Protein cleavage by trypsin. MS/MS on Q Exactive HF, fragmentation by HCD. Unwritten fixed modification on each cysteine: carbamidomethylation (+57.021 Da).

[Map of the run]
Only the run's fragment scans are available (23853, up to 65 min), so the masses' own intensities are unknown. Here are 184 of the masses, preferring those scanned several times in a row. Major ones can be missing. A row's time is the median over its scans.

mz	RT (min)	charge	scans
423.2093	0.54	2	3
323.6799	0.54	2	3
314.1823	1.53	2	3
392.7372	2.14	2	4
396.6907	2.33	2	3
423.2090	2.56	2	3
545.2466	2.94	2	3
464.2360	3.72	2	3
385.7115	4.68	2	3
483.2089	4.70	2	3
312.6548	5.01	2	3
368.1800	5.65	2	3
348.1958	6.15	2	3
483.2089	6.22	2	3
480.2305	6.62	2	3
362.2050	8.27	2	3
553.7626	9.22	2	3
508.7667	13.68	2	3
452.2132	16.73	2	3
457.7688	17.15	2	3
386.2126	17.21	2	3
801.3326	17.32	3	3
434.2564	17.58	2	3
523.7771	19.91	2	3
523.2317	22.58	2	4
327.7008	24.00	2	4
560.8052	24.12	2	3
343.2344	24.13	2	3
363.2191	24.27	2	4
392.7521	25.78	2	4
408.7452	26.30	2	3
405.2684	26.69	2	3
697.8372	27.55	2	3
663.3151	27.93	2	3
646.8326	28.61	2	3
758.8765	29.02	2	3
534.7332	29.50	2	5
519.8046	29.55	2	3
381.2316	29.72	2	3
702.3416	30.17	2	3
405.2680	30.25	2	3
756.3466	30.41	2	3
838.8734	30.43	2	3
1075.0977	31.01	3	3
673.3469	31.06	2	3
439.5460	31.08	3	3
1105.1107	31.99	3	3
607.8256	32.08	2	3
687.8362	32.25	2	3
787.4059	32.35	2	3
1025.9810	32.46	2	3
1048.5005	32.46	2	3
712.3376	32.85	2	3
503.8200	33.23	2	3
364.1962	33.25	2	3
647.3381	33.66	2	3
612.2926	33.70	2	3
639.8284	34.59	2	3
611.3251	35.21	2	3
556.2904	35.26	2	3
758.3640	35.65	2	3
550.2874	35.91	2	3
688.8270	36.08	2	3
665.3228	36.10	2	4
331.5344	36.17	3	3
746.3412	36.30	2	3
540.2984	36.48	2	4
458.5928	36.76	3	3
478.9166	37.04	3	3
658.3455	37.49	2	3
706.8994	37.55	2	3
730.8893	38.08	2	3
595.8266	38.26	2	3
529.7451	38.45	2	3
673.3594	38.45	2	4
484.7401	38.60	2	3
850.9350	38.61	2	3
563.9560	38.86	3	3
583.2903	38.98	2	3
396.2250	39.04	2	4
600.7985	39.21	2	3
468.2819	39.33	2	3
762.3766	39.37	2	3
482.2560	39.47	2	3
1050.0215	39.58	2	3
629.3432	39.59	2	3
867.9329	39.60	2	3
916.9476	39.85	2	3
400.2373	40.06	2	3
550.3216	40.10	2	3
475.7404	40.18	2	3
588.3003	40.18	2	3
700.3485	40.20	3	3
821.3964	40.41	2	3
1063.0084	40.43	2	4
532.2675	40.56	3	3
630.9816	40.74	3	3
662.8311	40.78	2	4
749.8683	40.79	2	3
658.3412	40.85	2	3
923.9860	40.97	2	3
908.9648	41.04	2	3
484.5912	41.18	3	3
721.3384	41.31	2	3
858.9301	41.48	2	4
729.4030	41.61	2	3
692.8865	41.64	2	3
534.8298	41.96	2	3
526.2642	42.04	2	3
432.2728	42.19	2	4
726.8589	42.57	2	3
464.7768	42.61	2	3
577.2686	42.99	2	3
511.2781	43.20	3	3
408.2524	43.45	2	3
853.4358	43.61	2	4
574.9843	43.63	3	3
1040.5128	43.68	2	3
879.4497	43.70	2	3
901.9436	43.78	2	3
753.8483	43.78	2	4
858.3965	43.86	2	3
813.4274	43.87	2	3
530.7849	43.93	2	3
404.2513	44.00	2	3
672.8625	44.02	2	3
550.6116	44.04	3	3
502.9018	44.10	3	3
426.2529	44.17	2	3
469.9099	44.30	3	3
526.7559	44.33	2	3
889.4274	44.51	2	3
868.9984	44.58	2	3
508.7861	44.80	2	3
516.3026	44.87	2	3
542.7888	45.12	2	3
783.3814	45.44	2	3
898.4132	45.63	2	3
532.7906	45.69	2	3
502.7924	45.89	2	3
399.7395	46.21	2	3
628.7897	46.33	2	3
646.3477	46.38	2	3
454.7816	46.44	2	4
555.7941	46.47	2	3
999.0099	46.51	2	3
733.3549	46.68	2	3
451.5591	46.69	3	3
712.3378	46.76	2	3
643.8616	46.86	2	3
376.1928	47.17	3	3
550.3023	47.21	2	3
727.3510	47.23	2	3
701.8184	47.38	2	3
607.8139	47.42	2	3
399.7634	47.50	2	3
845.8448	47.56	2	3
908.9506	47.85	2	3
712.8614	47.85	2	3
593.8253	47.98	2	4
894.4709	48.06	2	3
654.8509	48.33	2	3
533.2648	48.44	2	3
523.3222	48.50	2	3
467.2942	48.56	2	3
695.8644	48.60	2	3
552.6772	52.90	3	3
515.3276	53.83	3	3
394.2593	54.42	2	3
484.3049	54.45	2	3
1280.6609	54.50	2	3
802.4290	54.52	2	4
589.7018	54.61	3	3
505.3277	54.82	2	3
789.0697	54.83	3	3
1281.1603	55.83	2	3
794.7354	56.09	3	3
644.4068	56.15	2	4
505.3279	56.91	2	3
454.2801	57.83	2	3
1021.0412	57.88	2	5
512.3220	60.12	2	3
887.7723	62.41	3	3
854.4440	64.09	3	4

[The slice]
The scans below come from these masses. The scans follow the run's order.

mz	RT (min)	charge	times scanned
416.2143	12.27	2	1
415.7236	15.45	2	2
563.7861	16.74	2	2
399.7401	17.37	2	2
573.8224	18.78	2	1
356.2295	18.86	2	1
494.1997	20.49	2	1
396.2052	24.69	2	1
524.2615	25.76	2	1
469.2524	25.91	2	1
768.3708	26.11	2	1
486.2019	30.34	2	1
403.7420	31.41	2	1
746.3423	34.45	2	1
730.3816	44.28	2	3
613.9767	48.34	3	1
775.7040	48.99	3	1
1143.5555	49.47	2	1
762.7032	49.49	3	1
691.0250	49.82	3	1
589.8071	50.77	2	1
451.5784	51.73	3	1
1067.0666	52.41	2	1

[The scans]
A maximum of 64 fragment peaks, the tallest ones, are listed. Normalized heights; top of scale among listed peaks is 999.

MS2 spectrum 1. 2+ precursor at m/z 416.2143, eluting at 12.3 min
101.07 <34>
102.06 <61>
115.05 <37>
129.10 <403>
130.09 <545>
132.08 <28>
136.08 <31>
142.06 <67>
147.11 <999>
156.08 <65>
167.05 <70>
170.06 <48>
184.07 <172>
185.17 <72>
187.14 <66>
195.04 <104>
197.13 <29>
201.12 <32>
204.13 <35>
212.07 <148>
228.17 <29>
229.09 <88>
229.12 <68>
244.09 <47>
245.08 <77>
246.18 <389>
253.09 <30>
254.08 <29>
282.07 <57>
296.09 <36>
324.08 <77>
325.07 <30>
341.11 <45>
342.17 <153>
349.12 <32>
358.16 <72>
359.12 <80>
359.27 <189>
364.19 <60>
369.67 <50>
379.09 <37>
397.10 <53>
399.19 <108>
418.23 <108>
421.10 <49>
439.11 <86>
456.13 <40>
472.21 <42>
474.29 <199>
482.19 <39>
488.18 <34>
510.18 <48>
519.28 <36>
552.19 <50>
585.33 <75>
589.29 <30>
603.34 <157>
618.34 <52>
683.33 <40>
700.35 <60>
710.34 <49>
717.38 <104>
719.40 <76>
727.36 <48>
Annotation:
y1 +K 147.11
y2 +V 246.18
y3 +L 359.27
y4 +D 474.29
y5 +E 603.34
y6 +N 717.38
b2 +NN 229.09
y1-H2O 129.10
y1-NH3 130.09
y2-H2O 228.17
y5-H2O 585.33
y6-NH3 700.35
b2-NH3 212.07
b3-NH3 341.11
b4-NH3 456.13
internal DL-CO 201.12
internal DL 229.12
internal NE 244.09
internal ED 245.08
internal EDL 358.16
internal NED 359.12
internal NEDL 472.21
E immonium 102.06
What it could be:
1. NNEDLVK [almost certain, 99%]

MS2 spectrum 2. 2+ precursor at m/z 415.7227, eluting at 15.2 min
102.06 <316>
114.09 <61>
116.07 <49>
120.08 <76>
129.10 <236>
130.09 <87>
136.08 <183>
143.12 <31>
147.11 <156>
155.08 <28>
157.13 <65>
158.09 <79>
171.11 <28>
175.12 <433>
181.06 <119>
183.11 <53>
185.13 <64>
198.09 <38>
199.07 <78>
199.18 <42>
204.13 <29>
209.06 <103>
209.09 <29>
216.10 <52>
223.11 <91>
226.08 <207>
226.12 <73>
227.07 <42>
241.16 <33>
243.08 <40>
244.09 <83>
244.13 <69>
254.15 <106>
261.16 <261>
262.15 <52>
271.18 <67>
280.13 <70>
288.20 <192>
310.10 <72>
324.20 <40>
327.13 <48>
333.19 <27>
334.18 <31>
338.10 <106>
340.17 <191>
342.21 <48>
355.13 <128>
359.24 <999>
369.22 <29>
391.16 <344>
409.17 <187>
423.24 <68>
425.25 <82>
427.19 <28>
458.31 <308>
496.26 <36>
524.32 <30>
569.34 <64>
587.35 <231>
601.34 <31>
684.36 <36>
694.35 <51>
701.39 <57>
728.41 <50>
Annotation:
y1 +R 175.12
y2 +I 288.20
y5 +ADI 587.35
y6 +N 701.39
b2 +EN 244.09
y1-NH3 158.09
y2-NH3 271.18
y5-H2O 569.34
y6-NH3 684.36
b2-H2O 226.08
b2-NH3 227.07
a1 102.06
a2 216.10
What it could be:
1. ENADIIR [more likely than not, 70%]
2. none of these [less likely, 30%]

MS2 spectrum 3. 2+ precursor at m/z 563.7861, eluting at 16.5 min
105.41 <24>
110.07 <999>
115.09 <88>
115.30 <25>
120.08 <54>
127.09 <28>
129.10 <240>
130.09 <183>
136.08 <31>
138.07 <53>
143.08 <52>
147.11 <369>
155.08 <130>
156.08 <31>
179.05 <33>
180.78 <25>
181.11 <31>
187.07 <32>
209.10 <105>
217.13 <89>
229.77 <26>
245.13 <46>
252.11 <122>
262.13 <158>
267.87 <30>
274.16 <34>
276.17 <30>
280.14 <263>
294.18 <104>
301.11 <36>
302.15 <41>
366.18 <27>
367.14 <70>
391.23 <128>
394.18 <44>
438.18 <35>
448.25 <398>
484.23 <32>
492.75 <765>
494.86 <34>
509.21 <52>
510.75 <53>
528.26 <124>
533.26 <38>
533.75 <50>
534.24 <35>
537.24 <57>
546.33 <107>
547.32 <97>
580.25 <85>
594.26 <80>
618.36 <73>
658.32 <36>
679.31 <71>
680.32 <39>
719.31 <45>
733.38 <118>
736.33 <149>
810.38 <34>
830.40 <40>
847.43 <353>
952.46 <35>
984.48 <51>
Annotation:
y1 +K 147.11
y2 +F 294.18
y3 +P 391.23
y4 +G 448.25
y5 +V 547.32
y6 +A 618.36
y7 +D 733.38
y8 +N 847.43
y9 +H 984.48
y9^2 492.75
y10^2 +A 528.26
b2 +AA 143.08
b3 +H 280.14
b4 +N 394.18
b5 +D 509.21
b6 +A 580.25
b7 +V 679.31
b8 +G 736.33
y1-H2O 129.10
y1-NH3 130.09
y2-H2O 276.17
y8-NH3 830.40
y9-NH3^2 484.23
b3-H2O 262.13
b8-NH3 719.31
a2 115.09
internal GP-CO 127.09
internal GP 155.08
internal AH-CO 181.11
internal DA 187.07
internal AH 209.10
internal PF-CO 217.13
internal PF 245.13
internal HN 252.11
internal NDA 301.11
internal GPF 302.15
internal HND 367.14
internal AHND 438.18
H immonium 110.07
F immonium 120.08
What it could be:
1. AAHNDAVGPFK [almost certain, 99%]

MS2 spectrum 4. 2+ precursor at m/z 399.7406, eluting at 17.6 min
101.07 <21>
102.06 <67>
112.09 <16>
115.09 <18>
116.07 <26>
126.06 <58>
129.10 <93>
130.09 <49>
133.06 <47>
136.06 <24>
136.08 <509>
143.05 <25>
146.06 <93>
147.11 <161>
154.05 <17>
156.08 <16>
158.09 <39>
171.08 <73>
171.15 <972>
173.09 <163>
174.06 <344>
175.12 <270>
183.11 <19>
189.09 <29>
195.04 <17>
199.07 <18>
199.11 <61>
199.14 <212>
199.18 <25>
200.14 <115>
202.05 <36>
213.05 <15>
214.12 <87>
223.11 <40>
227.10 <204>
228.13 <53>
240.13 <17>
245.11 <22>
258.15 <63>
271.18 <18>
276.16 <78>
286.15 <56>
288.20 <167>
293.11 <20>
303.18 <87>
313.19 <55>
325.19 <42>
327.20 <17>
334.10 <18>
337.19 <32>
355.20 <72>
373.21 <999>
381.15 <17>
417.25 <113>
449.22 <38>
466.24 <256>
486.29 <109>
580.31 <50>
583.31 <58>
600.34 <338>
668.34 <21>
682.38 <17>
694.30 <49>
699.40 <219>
Annotation:
y1 +K 147.11
y2 +E 276.16
y3 +P 373.21
y4 +L 486.29
y5 +N 600.34
y6 +V 699.40
b2 +VV 199.14
b3 +N 313.19
y1-H2O 129.10
y1-NH3 130.09
y2-H2O 258.15
y3-H2O 355.20
y5-NH3 583.31
y6-NH3 682.38
a2 171.15
internal PE-CO 199.11
internal NL-CO 200.14
internal VN 214.12
internal PE 227.10
internal NL 228.13
internal NLP 325.19
internal VNL 327.20
E immonium 102.06
What it could be:
1. VVNLPEK [almost certain, 99%]

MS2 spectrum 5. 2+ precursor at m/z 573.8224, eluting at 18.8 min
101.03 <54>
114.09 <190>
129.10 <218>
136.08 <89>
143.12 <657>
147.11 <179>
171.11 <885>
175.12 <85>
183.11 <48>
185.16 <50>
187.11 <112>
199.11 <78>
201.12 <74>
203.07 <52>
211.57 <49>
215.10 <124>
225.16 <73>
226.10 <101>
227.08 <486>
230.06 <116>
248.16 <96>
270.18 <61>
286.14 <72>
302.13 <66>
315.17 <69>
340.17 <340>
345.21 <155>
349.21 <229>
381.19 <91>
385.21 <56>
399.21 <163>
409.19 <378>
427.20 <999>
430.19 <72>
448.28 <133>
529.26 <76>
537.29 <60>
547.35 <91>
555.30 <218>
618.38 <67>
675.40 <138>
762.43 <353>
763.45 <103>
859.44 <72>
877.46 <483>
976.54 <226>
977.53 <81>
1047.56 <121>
Annotation:
y1 +K 147.11
y2 +T 248.16
y3 +T 349.21
y4 +V 448.28
y5 +V 547.35
y6 +A 618.38
y7 +G 675.40
y8 +S 762.43
y9 +D 877.46
y10 +V 976.54
y11 +A 1047.56
b2 +VA 171.11
b3 +V 270.18
b4 +D 385.21
b6 +SG 529.26
y1-H2O 129.10
y9-H2O 859.44
a2 143.12
internal VT-H2O 183.11
internal VD-CO 187.11
internal VT 201.12
internal DS 203.07
internal VD 215.10
internal AVD 286.14
internal VDS 302.13
What it could be:
1. VAVDSGAVVTTK [almost certain, 99%]

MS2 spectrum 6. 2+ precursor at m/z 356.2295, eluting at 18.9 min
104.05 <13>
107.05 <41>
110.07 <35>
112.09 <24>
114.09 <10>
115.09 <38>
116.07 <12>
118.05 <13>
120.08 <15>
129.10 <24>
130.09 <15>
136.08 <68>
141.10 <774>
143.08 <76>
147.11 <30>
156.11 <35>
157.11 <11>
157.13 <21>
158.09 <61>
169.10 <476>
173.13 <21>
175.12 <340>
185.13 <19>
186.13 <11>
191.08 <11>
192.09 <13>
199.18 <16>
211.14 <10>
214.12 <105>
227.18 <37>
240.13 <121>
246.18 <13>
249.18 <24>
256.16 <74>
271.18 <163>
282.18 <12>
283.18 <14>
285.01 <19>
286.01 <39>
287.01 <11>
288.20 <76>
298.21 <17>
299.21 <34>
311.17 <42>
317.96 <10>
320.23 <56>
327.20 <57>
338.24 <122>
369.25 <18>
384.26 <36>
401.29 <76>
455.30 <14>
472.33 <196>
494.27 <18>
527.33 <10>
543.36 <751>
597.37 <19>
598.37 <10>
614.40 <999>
Annotation:
y1 +R 175.12
y2 +L 288.20
y3 +I 401.29
y4 +A 472.33
y5 +A 543.36
y6 +A 614.40
b2 +PA 169.10
b3 +A 240.13
b4 +A 311.17
y1-H2O 157.11
y1-NH3 158.09
y2-NH3 271.18
y3-NH3 384.26
y4-NH3 455.30
y6-NH3 597.37
a2 141.10
a4 283.18
internal AA-CO 115.09
internal AA 143.08
internal AI-CO 157.13
internal AI 185.13
internal IL-CO 199.18
internal AAA 214.12
internal IL 227.18
internal AAI 256.16
internal AIL 298.21
internal AAAI 327.20
internal AAIL 369.25
R-NH3 immonium 112.09
What it could be:
1. PAAAILR [almost certain, 99%]

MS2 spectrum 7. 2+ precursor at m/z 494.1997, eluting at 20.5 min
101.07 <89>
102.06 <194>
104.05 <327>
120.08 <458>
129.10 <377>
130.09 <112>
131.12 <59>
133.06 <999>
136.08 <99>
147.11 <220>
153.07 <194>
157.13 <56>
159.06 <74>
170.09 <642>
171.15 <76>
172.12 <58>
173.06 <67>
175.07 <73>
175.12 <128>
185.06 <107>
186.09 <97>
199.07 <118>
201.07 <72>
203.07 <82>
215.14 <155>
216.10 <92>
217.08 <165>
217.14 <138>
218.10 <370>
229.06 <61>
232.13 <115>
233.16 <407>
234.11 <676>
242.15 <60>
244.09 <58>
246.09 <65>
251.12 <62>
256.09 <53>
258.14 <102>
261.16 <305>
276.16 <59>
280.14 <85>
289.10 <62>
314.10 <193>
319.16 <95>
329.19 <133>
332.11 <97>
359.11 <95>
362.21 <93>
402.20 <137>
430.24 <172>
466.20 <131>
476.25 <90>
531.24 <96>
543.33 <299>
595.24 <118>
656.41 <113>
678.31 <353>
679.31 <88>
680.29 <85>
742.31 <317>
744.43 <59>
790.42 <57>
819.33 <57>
Annotation:
y1 +K 147.11
y3 +GD 319.16
y4 +M[Oxidation] 466.20
y5 +E 595.24
y6 +F 742.31
b2 +NM 246.09
y1-H2O 129.10
y1-NH3 130.09
y4-CH4SO 402.20
y5-CH4SO 531.24
y6-CH4SO 678.31
b2-NH3 229.06
a2 218.10
E immonium 102.06
M immonium 104.05
F immonium 120.08
What it could be:
1. NMFEM[Oxidation]GDK [almost certain, 99%]

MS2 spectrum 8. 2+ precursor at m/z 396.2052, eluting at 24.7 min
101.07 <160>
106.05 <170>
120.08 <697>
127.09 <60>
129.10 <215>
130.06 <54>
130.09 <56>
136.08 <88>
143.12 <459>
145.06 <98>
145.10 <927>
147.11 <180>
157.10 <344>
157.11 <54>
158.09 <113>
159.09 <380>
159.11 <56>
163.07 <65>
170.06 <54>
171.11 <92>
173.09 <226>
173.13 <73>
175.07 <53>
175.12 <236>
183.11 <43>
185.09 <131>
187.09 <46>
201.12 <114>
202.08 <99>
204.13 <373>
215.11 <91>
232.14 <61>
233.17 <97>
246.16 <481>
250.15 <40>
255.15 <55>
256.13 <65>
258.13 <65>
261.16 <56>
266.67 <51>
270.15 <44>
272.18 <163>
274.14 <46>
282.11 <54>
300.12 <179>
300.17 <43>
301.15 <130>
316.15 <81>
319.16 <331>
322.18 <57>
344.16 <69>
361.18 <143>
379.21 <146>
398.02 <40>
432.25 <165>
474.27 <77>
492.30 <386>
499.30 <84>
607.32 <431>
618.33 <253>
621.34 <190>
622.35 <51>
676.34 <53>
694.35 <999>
Annotation:
y1 +R 175.12
y2 +G 232.14
y3 +F 379.21
y4 +I 492.30
y5 +D 607.32
y6 +S 694.35
b2 +PS 185.09
b3 +D 300.12
y1-H2O 157.11
y1-NH3 158.09
y2-NH3 215.11
y6-H2O 676.34
b3-H2O 282.11
a2 157.10
internal SDI 316.15
F immonium 120.08
What it could be:
1. PSDIFGR [almost certain, 99%]

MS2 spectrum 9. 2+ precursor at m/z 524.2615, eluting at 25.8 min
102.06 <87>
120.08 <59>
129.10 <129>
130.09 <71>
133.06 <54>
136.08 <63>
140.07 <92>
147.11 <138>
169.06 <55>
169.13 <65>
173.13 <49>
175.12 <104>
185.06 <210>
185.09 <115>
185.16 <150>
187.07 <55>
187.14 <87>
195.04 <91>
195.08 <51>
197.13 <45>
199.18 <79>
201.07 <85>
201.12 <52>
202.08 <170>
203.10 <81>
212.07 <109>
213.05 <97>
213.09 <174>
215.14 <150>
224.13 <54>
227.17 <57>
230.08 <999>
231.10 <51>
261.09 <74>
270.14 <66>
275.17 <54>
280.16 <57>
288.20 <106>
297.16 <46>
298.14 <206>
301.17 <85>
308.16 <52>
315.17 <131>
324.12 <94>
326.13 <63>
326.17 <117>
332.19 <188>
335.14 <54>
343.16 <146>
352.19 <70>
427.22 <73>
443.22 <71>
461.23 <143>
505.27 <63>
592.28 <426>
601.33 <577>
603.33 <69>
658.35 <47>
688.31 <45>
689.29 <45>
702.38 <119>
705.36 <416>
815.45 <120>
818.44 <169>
Annotation:
y1 +K 147.11
y2 +Q 275.17
y3 +G 332.19
y4 +E 461.23
y5 +M 592.28
y6 +L 705.36
y7 +I 818.44
b2 +DN 230.08
b3 +I 343.16
y1-H2O 129.10
y1-NH3 130.09
y4-H2O 443.22
b2-H2O 212.07
b2-NH3 213.05
b3-NH3 326.13
a2 202.08
a3 315.17
internal EG-H2O 169.06
internal EG 187.07
internal IL-CO 199.18
internal IL 227.17
internal ME 261.09
E immonium 102.06
What it could be:
1. DNILMEGQK [almost certain, 99%]

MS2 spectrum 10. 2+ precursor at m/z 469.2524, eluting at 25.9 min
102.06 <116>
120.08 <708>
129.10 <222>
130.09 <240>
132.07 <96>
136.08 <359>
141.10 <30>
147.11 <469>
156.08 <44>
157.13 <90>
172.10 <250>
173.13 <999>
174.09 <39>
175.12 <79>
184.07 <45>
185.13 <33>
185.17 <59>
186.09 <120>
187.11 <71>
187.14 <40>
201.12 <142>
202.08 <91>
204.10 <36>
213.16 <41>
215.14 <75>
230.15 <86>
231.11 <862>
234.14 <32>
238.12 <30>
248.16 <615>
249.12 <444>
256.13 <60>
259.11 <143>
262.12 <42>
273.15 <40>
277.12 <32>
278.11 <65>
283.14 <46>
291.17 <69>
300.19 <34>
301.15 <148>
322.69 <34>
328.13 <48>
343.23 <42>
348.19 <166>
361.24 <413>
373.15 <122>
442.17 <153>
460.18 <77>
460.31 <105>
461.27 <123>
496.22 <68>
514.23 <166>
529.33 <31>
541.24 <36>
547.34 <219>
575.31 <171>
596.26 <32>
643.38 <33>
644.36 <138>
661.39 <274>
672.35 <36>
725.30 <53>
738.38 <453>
Annotation:
y1 +K 147.11
y2 +T 248.16
y3 +L 361.24
y4 +V 460.31
y5 +S 547.34
y6 +N 661.39
b2 +EF 277.12
y1-H2O 129.10
y1-NH3 130.09
y2-H2O 230.15
y3-H2O 343.23
y5-H2O 529.33
y6-H2O 643.38
y6-NH3 644.36
y6-NH3^2 322.69
b2-H2O 259.11
b3-H2O 373.15
b4-H2O 460.18
a1 102.06
a2 249.12
internal NS-CO 174.09
internal NS-H2O 184.07
internal VL-CO 185.17
internal SV 187.11
internal LT-CO 187.14
internal NS 202.08
internal VL 213.16
internal LT 215.14
internal FN 262.12
internal NSV-H2O 283.14
internal SVL 300.19
internal NSV 301.15
F immonium 120.08
What it could be:
1. EFNSVLTK [almost certain, 99%]
Likely co-fragmented peptide: SLYNLGGSK, 2+, precursor 469.75. Ions: b2 201.12, y2 234.14, y3 291.17, y4 348.19, y5 461.27, y6 575.31, y7 738.38

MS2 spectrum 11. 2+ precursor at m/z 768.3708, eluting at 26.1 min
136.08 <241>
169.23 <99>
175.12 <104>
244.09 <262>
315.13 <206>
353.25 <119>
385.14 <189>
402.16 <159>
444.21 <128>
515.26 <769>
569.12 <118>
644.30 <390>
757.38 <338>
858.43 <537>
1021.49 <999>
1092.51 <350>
Annotation:
y1 +R 175.12
y5 644.30
y6 +I 757.38
y7 +T 858.43
y9 +AY 1092.51
b4 444.21
b5 +A 515.26
b9 1021.49
internal NE 244.09
internal NEA 315.13
internal SNEA 402.16
Y immonium 136.08
What it could be:
1. LSNEAYTIEPNER [almost certain, 99%]

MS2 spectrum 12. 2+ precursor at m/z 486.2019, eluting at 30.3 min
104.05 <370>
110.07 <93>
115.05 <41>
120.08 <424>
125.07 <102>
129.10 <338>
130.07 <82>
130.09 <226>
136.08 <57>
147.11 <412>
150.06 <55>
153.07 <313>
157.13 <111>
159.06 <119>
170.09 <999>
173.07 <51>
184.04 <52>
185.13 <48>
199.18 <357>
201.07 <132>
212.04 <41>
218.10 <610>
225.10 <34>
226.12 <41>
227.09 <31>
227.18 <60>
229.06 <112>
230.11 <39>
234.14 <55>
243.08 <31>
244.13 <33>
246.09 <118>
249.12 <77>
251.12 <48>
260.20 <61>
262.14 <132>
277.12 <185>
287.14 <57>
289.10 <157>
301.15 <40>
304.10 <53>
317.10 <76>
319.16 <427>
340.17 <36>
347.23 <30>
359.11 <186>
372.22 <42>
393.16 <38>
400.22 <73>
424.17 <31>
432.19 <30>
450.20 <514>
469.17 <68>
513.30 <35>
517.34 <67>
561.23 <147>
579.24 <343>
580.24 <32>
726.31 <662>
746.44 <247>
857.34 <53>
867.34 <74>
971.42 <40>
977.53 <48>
Compared with scan 7, the neutral mass is about 16.00 Da lighter. The peaks in common include that scan's b2, y1 and y3. Shifted by that mass: that scan's y4 to 450.20, y5 to 579.24, y6 to 726.31.
Annotation:
y1 +K 147.11
y2 +D 262.14
y3 +G 319.16
y4 +M 450.20
y5 +E 579.24
y6 +F 726.31
b2 +NM 246.09
b3 +F 393.16
y1-H2O 129.10
y1-NH3 130.09
y2-H2O 244.13
y3-H2O 301.15
y4-H2O 432.19
y5-H2O 561.23
b2-NH3 229.06
a2 218.10
internal FE-CO 249.12
internal FE 277.12
internal MGD 304.10
M immonium 104.05
F immonium 120.08
What it could be:
1. NMFEMGDK [almost certain, 99%]

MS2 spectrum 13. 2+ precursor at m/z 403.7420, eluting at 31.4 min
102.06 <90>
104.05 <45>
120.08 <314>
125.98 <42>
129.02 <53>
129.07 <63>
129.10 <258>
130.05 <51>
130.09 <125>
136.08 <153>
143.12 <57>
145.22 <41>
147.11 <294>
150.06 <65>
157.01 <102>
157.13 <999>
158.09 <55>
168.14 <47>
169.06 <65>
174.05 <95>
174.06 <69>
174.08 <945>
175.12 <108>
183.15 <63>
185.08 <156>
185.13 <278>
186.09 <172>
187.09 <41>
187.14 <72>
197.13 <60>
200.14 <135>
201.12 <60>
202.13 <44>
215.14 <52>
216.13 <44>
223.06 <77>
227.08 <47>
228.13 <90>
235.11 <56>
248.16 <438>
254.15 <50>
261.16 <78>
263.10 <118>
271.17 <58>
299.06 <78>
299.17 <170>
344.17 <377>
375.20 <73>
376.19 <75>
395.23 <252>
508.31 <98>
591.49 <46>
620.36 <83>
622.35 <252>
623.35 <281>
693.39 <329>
Annotation:
y1 +K 147.11
y2 +T 248.16
y3 +F 395.23
y4 +I 508.31
y5 +N 622.35
y6 +A 693.39
b2 +LA 185.13
b3 +N 299.17
y1-H2O 129.10
y1-NH3 130.09
a2 157.13
a3 271.17
internal AN-CO 158.09
internal AN 186.09
internal NI-CO 200.14
internal NI 228.13
internal IF 261.16
internal NIF 375.20
F immonium 120.08
What it could be:
1. LANIFTK [almost certain, 99%]

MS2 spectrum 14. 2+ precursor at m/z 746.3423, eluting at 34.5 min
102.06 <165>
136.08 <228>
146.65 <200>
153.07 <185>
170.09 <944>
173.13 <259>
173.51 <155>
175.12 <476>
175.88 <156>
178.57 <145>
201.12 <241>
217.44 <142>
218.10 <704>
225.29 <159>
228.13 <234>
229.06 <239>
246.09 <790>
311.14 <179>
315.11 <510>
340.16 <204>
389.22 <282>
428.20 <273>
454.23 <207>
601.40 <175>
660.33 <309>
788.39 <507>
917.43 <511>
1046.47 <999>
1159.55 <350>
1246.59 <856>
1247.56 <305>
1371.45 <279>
Annotation:
y1 +R 175.12
y3 +VD 389.22
y6 +AAE 660.33
y7 +Q 788.39
y8 +E 917.43
y9 +E 1046.47
y10 +I 1159.55
y11 +S 1246.59
b2 +NM 246.09
b2-NH3 229.06
b3-H2O 315.11
b4-H2O 428.20
a2 218.10
internal SI-CO 173.13
internal SI 201.12
E immonium 102.06
What it could be:
1. NMSIEEQAAEVDR [almost certain, 99%]

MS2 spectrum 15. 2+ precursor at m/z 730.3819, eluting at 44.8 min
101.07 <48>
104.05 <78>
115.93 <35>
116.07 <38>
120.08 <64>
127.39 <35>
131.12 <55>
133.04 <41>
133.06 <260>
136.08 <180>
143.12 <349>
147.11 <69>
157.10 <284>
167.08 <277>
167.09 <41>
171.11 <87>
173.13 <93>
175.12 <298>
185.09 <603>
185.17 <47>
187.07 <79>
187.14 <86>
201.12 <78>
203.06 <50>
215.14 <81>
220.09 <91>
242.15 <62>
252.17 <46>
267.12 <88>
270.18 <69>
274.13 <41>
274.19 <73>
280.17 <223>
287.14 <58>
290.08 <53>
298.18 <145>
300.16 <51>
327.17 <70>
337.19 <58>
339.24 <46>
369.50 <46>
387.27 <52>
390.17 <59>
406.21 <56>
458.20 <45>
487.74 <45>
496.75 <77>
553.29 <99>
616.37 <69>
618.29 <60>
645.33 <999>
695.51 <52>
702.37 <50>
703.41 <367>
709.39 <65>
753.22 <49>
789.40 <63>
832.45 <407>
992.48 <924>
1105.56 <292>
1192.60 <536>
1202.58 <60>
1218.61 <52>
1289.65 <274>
Annotation:
y1 +R 175.12
y2 +V 274.19
y3 +I 387.27
y5 +TQ 616.37
y6 +S 703.41
y7 +E 832.45
y8 +C 992.48
y8^2 496.75
y9 +I 1105.56
y9^2 553.29
y10 +S 1192.60
y11 +P 1289.65
y11^2 645.33
b2 +GI 171.11
y8-H2O^2 487.74
b4-H2O 337.19
a2 143.12
internal PS-CO 157.10
internal PS-H2O 167.08
internal SI-CO 173.13
internal PS 185.09
internal SI 201.12
internal QI 242.15
internal IPS-H2O 280.17
internal CE 290.08
internal IPS 298.18
Q immonium 101.07
C(cam) immonium 133.04
What it could be:
1. GIPSICESTQIVR [almost certain, 99%]

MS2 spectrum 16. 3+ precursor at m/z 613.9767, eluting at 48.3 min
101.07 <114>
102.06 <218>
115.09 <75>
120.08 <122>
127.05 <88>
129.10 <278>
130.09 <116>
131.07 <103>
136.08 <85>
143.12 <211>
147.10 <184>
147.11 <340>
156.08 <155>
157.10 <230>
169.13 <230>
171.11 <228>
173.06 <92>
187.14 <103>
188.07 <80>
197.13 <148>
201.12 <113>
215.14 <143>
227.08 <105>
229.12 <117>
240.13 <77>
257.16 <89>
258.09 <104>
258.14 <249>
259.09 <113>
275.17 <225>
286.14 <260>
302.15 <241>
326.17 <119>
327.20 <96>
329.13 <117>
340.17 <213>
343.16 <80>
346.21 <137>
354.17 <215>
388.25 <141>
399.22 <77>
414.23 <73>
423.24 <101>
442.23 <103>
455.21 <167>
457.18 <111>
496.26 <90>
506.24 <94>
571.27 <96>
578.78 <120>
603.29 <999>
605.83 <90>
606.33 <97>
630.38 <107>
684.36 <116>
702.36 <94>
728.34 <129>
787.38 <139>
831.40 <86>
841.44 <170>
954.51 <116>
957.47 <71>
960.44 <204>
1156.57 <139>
Annotation:
y1 +K 147.11
y2 +Q 275.17
y3 +A 346.21
y4 +C 506.24
y5 +P 603.29
y5^2 302.15
y6 +V 702.36
y7 +E 831.40
y8 +E 960.44
y10 +PV 1156.57
y10^2 578.78
b2 +GD 173.06
b3 +L 286.14
b4 +G 343.16
b5 +V 442.23
b6 +E 571.27
b7 +I 684.36
y1-H2O 129.10
y1-NH3 130.09
y2-H2O 257.16
a3 258.14
a5 414.23
internal PVE 326.17
internal PCA 329.13
internal LGVE 399.22
internal PVEE 455.21
internal PCAQ 457.18
Q immonium 101.07
E immonium 102.06
What it could be:
1. GDLGVEIPVEEVPCAQK [almost certain, 99%]

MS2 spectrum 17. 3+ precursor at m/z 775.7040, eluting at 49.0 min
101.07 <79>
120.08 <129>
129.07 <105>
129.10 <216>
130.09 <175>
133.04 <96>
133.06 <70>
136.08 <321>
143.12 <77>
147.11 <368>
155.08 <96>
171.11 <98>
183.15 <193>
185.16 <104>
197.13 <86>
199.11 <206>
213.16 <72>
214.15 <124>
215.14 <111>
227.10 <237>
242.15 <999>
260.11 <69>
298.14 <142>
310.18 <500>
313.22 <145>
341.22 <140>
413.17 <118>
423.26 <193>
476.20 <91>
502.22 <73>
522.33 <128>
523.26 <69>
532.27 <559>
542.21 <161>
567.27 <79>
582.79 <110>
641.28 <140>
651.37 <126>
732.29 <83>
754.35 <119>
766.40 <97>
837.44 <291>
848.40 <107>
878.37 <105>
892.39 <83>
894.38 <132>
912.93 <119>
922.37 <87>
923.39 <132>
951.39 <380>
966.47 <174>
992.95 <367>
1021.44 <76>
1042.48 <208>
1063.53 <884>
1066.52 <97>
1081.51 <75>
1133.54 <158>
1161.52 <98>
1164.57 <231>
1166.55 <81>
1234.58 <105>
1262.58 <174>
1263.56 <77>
Annotation:
y1 +K 147.11
y2 +Y 310.18
y3 +L 423.26
y4 +V 522.33
y5 +E 651.37
y6 +D 766.40
y7 +A 837.44
y8 +E 966.47
y9 +P 1063.53
y9^2 532.27
y10 +T 1164.57
y10^2 582.79
y17^2 912.93
y18^2 +C 992.95
y19^2 +V 1042.48
b2 +AG 129.07
b3 +I 242.15
b4 +V 341.22
b9 894.38
b10 +G 951.39
b13 +PIT 1262.58
y1-H2O 129.10
y1-NH3 130.09
y9-H2O^2 523.26
a2 101.07
a3 214.15
a4 313.22
internal GI-CO 143.12
internal GP 155.08
internal GI 171.11
internal IV-CO 185.16
internal IT-H2O 197.13
internal TP 199.11
internal IV 213.16
internal IT 215.14
internal PE 227.10
internal VC 260.11
internal PEA 298.14
internal PEAD 413.17
internal PEADE 542.21
internal PEADEV 641.28
C(cam) immonium 133.04
Y immonium 136.08
What it could be:
1. AGIVCEGANGPITPEADEVLYK, carrying a sodium ion in place of a proton (+21.982 Da) at an undetermined site [highly likely, 90%]

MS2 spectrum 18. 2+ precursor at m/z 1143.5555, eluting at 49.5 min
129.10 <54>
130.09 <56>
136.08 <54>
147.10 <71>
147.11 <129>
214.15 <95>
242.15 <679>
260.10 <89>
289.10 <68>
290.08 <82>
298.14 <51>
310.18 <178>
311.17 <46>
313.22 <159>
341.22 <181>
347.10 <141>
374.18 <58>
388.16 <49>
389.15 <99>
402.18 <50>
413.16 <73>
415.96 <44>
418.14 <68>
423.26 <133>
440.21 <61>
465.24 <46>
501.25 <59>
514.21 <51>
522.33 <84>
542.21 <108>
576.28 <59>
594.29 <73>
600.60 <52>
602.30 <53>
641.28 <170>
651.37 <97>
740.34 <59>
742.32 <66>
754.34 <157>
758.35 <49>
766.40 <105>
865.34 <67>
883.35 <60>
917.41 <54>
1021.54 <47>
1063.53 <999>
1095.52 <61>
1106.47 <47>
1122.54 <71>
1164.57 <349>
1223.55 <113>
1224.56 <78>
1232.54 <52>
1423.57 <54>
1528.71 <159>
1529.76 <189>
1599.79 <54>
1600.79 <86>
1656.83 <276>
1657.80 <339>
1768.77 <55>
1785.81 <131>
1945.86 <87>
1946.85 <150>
Compared with scan 17, this peptide measures about 38.99 Da lighter. Recurring here: that scan's y1, y2, y3, y4, y5, y6, y9 and y10.
Annotation:
y1 +K 147.11
y2 +Y 310.18
y3 +L 423.26
y4 +V 522.33
y5 +E 651.37
y6 +D 766.40
y9 +PEA 1063.53
y10 +T 1164.57
y15 1599.79
y18 +CEG 1945.86
b3 +AGI 242.15
b4 +V 341.22
b5 +C 501.25
b8 +EGA 758.35
b12 1122.54
y1-H2O 129.10
y1-NH3 130.09
b8-H2O 740.34
a3 214.15
a4 313.22
internal VC 260.10
internal CE 290.08
internal PEA 298.14
internal CEG 347.10
internal VCE 389.15
internal CEGA 418.14
internal PEADE 542.21
internal PEADEV 641.28
Y immonium 136.08
y15+i 1600.79
y18+i 1946.85
What it could be:
1. AGIVCEGAN[Ammonia-loss]GPITPEADEVLYK [more likely than not, 70%]
2. none of these [less likely, 30%]

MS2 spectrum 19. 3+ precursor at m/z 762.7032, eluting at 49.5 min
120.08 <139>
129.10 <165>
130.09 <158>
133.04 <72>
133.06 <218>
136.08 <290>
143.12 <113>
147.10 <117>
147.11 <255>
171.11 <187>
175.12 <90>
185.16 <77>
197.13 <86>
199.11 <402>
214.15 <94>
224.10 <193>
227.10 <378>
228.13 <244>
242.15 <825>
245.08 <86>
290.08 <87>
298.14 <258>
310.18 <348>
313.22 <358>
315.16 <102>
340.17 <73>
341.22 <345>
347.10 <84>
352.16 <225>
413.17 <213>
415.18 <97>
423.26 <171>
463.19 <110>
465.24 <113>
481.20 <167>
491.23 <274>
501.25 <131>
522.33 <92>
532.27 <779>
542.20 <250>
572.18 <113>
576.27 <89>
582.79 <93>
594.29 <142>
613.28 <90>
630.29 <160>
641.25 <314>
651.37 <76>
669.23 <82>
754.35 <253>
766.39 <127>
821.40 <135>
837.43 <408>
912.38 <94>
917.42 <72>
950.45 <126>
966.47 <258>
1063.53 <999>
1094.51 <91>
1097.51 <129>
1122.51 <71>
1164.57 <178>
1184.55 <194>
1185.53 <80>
Compared with scan 17, the neutral mass is about 39.00 Da lighter. Shared peaks include scan 17's y5, y6, y7, y8, y9, y9^2, y10 and y10^2. Moved by the same mass: scan 17's b10 to 912.38.
Annotation:
y1 +K 147.11
y2 +Y 310.18
y3 +L 423.26
y4 +V 522.33
y5 +E 651.37
y6 +D 766.39
y7 +A 837.43
y8 +E 966.47
y9 +P 1063.53
y9^2 532.27
y10 +T 1164.57
y10^2 582.79
b3 +AGI 242.15
b4 +V 341.22
b5 +C 501.25
b6 +E 630.29
b10 912.38
y1-H2O 129.10
y1-NH3 130.09
a3 214.15
a4 313.22
internal GI-CO 143.12
internal GI 171.11
internal TP 199.11
internal PE 227.10
internal DE 245.08
internal CE 290.08
internal PEA 298.14
internal CEG 347.10
internal PEAD 413.17
internal ADEV 415.18
internal PEADE 542.20
C(cam) immonium 133.04
Y immonium 136.08
What it could be:
1. AGIVCEGAN[Ammonia-loss]GPITPEADEVLYK [more likely than not, 70%]
2. none of these [less likely, 30%]

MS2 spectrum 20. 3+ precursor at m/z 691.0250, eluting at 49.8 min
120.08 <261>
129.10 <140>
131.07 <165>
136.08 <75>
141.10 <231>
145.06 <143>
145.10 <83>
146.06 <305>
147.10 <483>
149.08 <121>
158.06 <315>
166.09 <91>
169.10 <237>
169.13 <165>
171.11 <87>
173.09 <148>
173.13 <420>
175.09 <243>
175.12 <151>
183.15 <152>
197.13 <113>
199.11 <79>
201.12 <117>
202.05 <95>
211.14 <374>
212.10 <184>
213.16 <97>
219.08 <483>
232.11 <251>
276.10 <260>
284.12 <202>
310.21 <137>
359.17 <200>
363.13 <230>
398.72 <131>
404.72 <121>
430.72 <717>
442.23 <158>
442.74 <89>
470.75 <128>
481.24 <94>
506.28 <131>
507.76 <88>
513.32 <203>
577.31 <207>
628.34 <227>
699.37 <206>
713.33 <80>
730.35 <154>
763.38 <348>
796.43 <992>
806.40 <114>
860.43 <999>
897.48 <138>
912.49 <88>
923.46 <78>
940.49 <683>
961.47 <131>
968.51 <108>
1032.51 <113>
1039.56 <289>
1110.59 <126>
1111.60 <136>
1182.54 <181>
Annotation:
y1 +R 175.12
y4 +ALM[Oxidation] 506.28
y5 +A 577.31
y7 +AD 763.38
y8 +P 860.43
y8^2 430.72
y9 +T 961.47
y9^2 481.24
y10 +A 1032.51
b2 +LP 211.14
b3 +V 310.21
b10 940.49
b11 +V 1039.56
b12 +A 1110.59
y5-CH4SO 513.32
y6-CH4SO 628.34
y7-CH4SO 699.37
y8-CH4SO 796.43
y8-CH4SO^2 398.72
y9-CH4SO 897.48
y10-CH4SO 968.51
y10-H2O^2 507.76
b10-NH3 923.46
a2 183.15
a10 912.49
internal PAD 284.12
internal PNF 359.17
F immonium 120.08
b12+i 1111.60
What it could be:
1. LPVPNFSAGGVATPADAALM[Oxidation]R [almost certain, 99%]

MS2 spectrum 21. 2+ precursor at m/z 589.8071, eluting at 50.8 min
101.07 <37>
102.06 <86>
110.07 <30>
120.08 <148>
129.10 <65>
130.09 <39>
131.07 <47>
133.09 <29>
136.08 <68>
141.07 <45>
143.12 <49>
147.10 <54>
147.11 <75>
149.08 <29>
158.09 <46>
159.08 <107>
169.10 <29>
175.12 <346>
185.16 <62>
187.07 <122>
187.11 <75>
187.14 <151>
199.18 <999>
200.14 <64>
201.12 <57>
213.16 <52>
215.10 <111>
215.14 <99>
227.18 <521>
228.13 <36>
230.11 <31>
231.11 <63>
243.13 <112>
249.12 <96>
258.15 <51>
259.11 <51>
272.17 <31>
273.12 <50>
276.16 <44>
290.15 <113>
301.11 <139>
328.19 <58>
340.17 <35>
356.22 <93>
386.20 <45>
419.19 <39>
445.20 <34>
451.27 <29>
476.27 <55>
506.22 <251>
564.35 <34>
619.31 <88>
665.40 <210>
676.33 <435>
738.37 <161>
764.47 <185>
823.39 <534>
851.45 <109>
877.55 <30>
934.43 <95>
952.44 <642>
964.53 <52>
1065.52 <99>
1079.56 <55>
Annotation:
y1 +R 175.12
y2 +D 290.15
y3 +E 419.19
y4 +S 506.22
y5 +L 619.31
y6 +G 676.33
y7 +F 823.39
y8 +E 952.44
y9 +L 1065.52
b2 +LL 227.18
b3 +E 356.22
y1-NH3 158.09
y2-NH3 273.12
y8-H2O 934.43
a2 199.18
internal LS 201.12
internal LE-CO 215.14
internal LE 243.13
internal GLS 258.15
E immonium 102.06
F immonium 120.08
What it could be:
1. LLEFGLSEDR [almost certain, 99%]

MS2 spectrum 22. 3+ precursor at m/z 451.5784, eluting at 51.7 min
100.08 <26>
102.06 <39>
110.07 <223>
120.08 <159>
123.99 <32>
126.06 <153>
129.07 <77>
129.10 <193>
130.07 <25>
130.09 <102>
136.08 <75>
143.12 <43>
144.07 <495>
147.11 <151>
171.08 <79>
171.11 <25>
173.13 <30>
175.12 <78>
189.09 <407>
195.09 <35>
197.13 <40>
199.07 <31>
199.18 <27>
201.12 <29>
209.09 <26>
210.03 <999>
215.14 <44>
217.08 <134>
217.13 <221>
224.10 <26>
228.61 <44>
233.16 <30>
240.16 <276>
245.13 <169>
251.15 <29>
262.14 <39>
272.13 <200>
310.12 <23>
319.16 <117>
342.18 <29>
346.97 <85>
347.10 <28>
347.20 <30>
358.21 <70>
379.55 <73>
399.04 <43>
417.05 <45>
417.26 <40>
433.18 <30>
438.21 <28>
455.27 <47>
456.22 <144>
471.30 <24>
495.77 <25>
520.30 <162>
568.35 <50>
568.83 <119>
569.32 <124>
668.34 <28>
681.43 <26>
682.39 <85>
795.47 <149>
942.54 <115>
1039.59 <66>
Annotation:
y1 +R 175.12
y5 668.34
a1 102.06
a2 215.14
H immonium 110.07
What it could be:
1. EITDLLENHIR [about even, 45%]
2. none of these [about even, 55%]

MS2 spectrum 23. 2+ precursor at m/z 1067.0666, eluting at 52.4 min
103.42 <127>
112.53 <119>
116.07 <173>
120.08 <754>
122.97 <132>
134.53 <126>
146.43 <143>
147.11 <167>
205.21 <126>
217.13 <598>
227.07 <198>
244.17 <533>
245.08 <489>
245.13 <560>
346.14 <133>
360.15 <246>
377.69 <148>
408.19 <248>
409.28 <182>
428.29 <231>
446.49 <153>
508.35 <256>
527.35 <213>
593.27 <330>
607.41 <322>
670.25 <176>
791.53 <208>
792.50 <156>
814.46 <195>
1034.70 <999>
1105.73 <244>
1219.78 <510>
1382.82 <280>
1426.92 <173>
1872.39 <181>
Annotation:
y1 +K 147.11
y2 +P 244.17
y4 +LA 428.29
y5 +V 527.35
y10 1034.70
y11 +A 1105.73
y12 +N 1219.78
b2 +ED 245.08
b2-H2O 227.07
internal PF-CO 217.13
internal PF 245.13
internal PFY 408.19
internal PVVL 409.28
internal PVVLV 508.35
internal PFYNA 593.27
internal PVVLVV 607.41
F immonium 120.08
What it could be:
1. EDFDPFYNAPVVLVVLAPK [almost certain, 99%]

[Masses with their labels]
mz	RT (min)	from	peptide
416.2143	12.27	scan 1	NNEDLVK
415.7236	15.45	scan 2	ENADIIR (uncertain)
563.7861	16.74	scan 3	AAHNDAVGPFK
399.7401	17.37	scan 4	VVNLPEK
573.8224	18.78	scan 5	VAVDSGAVVTTK
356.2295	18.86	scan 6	PAAAILR
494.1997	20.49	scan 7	NMFEM[Oxidation]GDK
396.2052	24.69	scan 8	PSDIFGR
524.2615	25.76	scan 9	DNILMEGQK
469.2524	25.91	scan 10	EFNSVLTK
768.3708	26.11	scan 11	LSNEAYTIEPNER
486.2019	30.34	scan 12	NMFEMGDK
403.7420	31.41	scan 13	LANIFTK
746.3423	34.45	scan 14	NMSIEEQAAEVDR
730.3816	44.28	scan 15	GIPSICESTQIVR
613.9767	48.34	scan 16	GDLGVEIPVEEVPCAQK
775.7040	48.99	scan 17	AGIVCEGANGPITPEADEVLYK and a sodium ion in place of a proton (+21.982 Da), position not fixed by the fragments
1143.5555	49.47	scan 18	AGIVCEGAN[Ammonia-loss]GPITPEADEVLYK (uncertain)
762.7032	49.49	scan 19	AGIVCEGAN[Ammonia-loss]GPITPEADEVLYK (uncertain)
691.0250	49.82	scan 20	LPVPNFSAGGVATPADAALM[Oxidation]R
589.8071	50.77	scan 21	LLEFGLSEDR
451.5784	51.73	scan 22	EITDLLENHIR (only a guess)
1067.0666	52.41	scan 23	EDFDPFYNAPVVLVVLAPK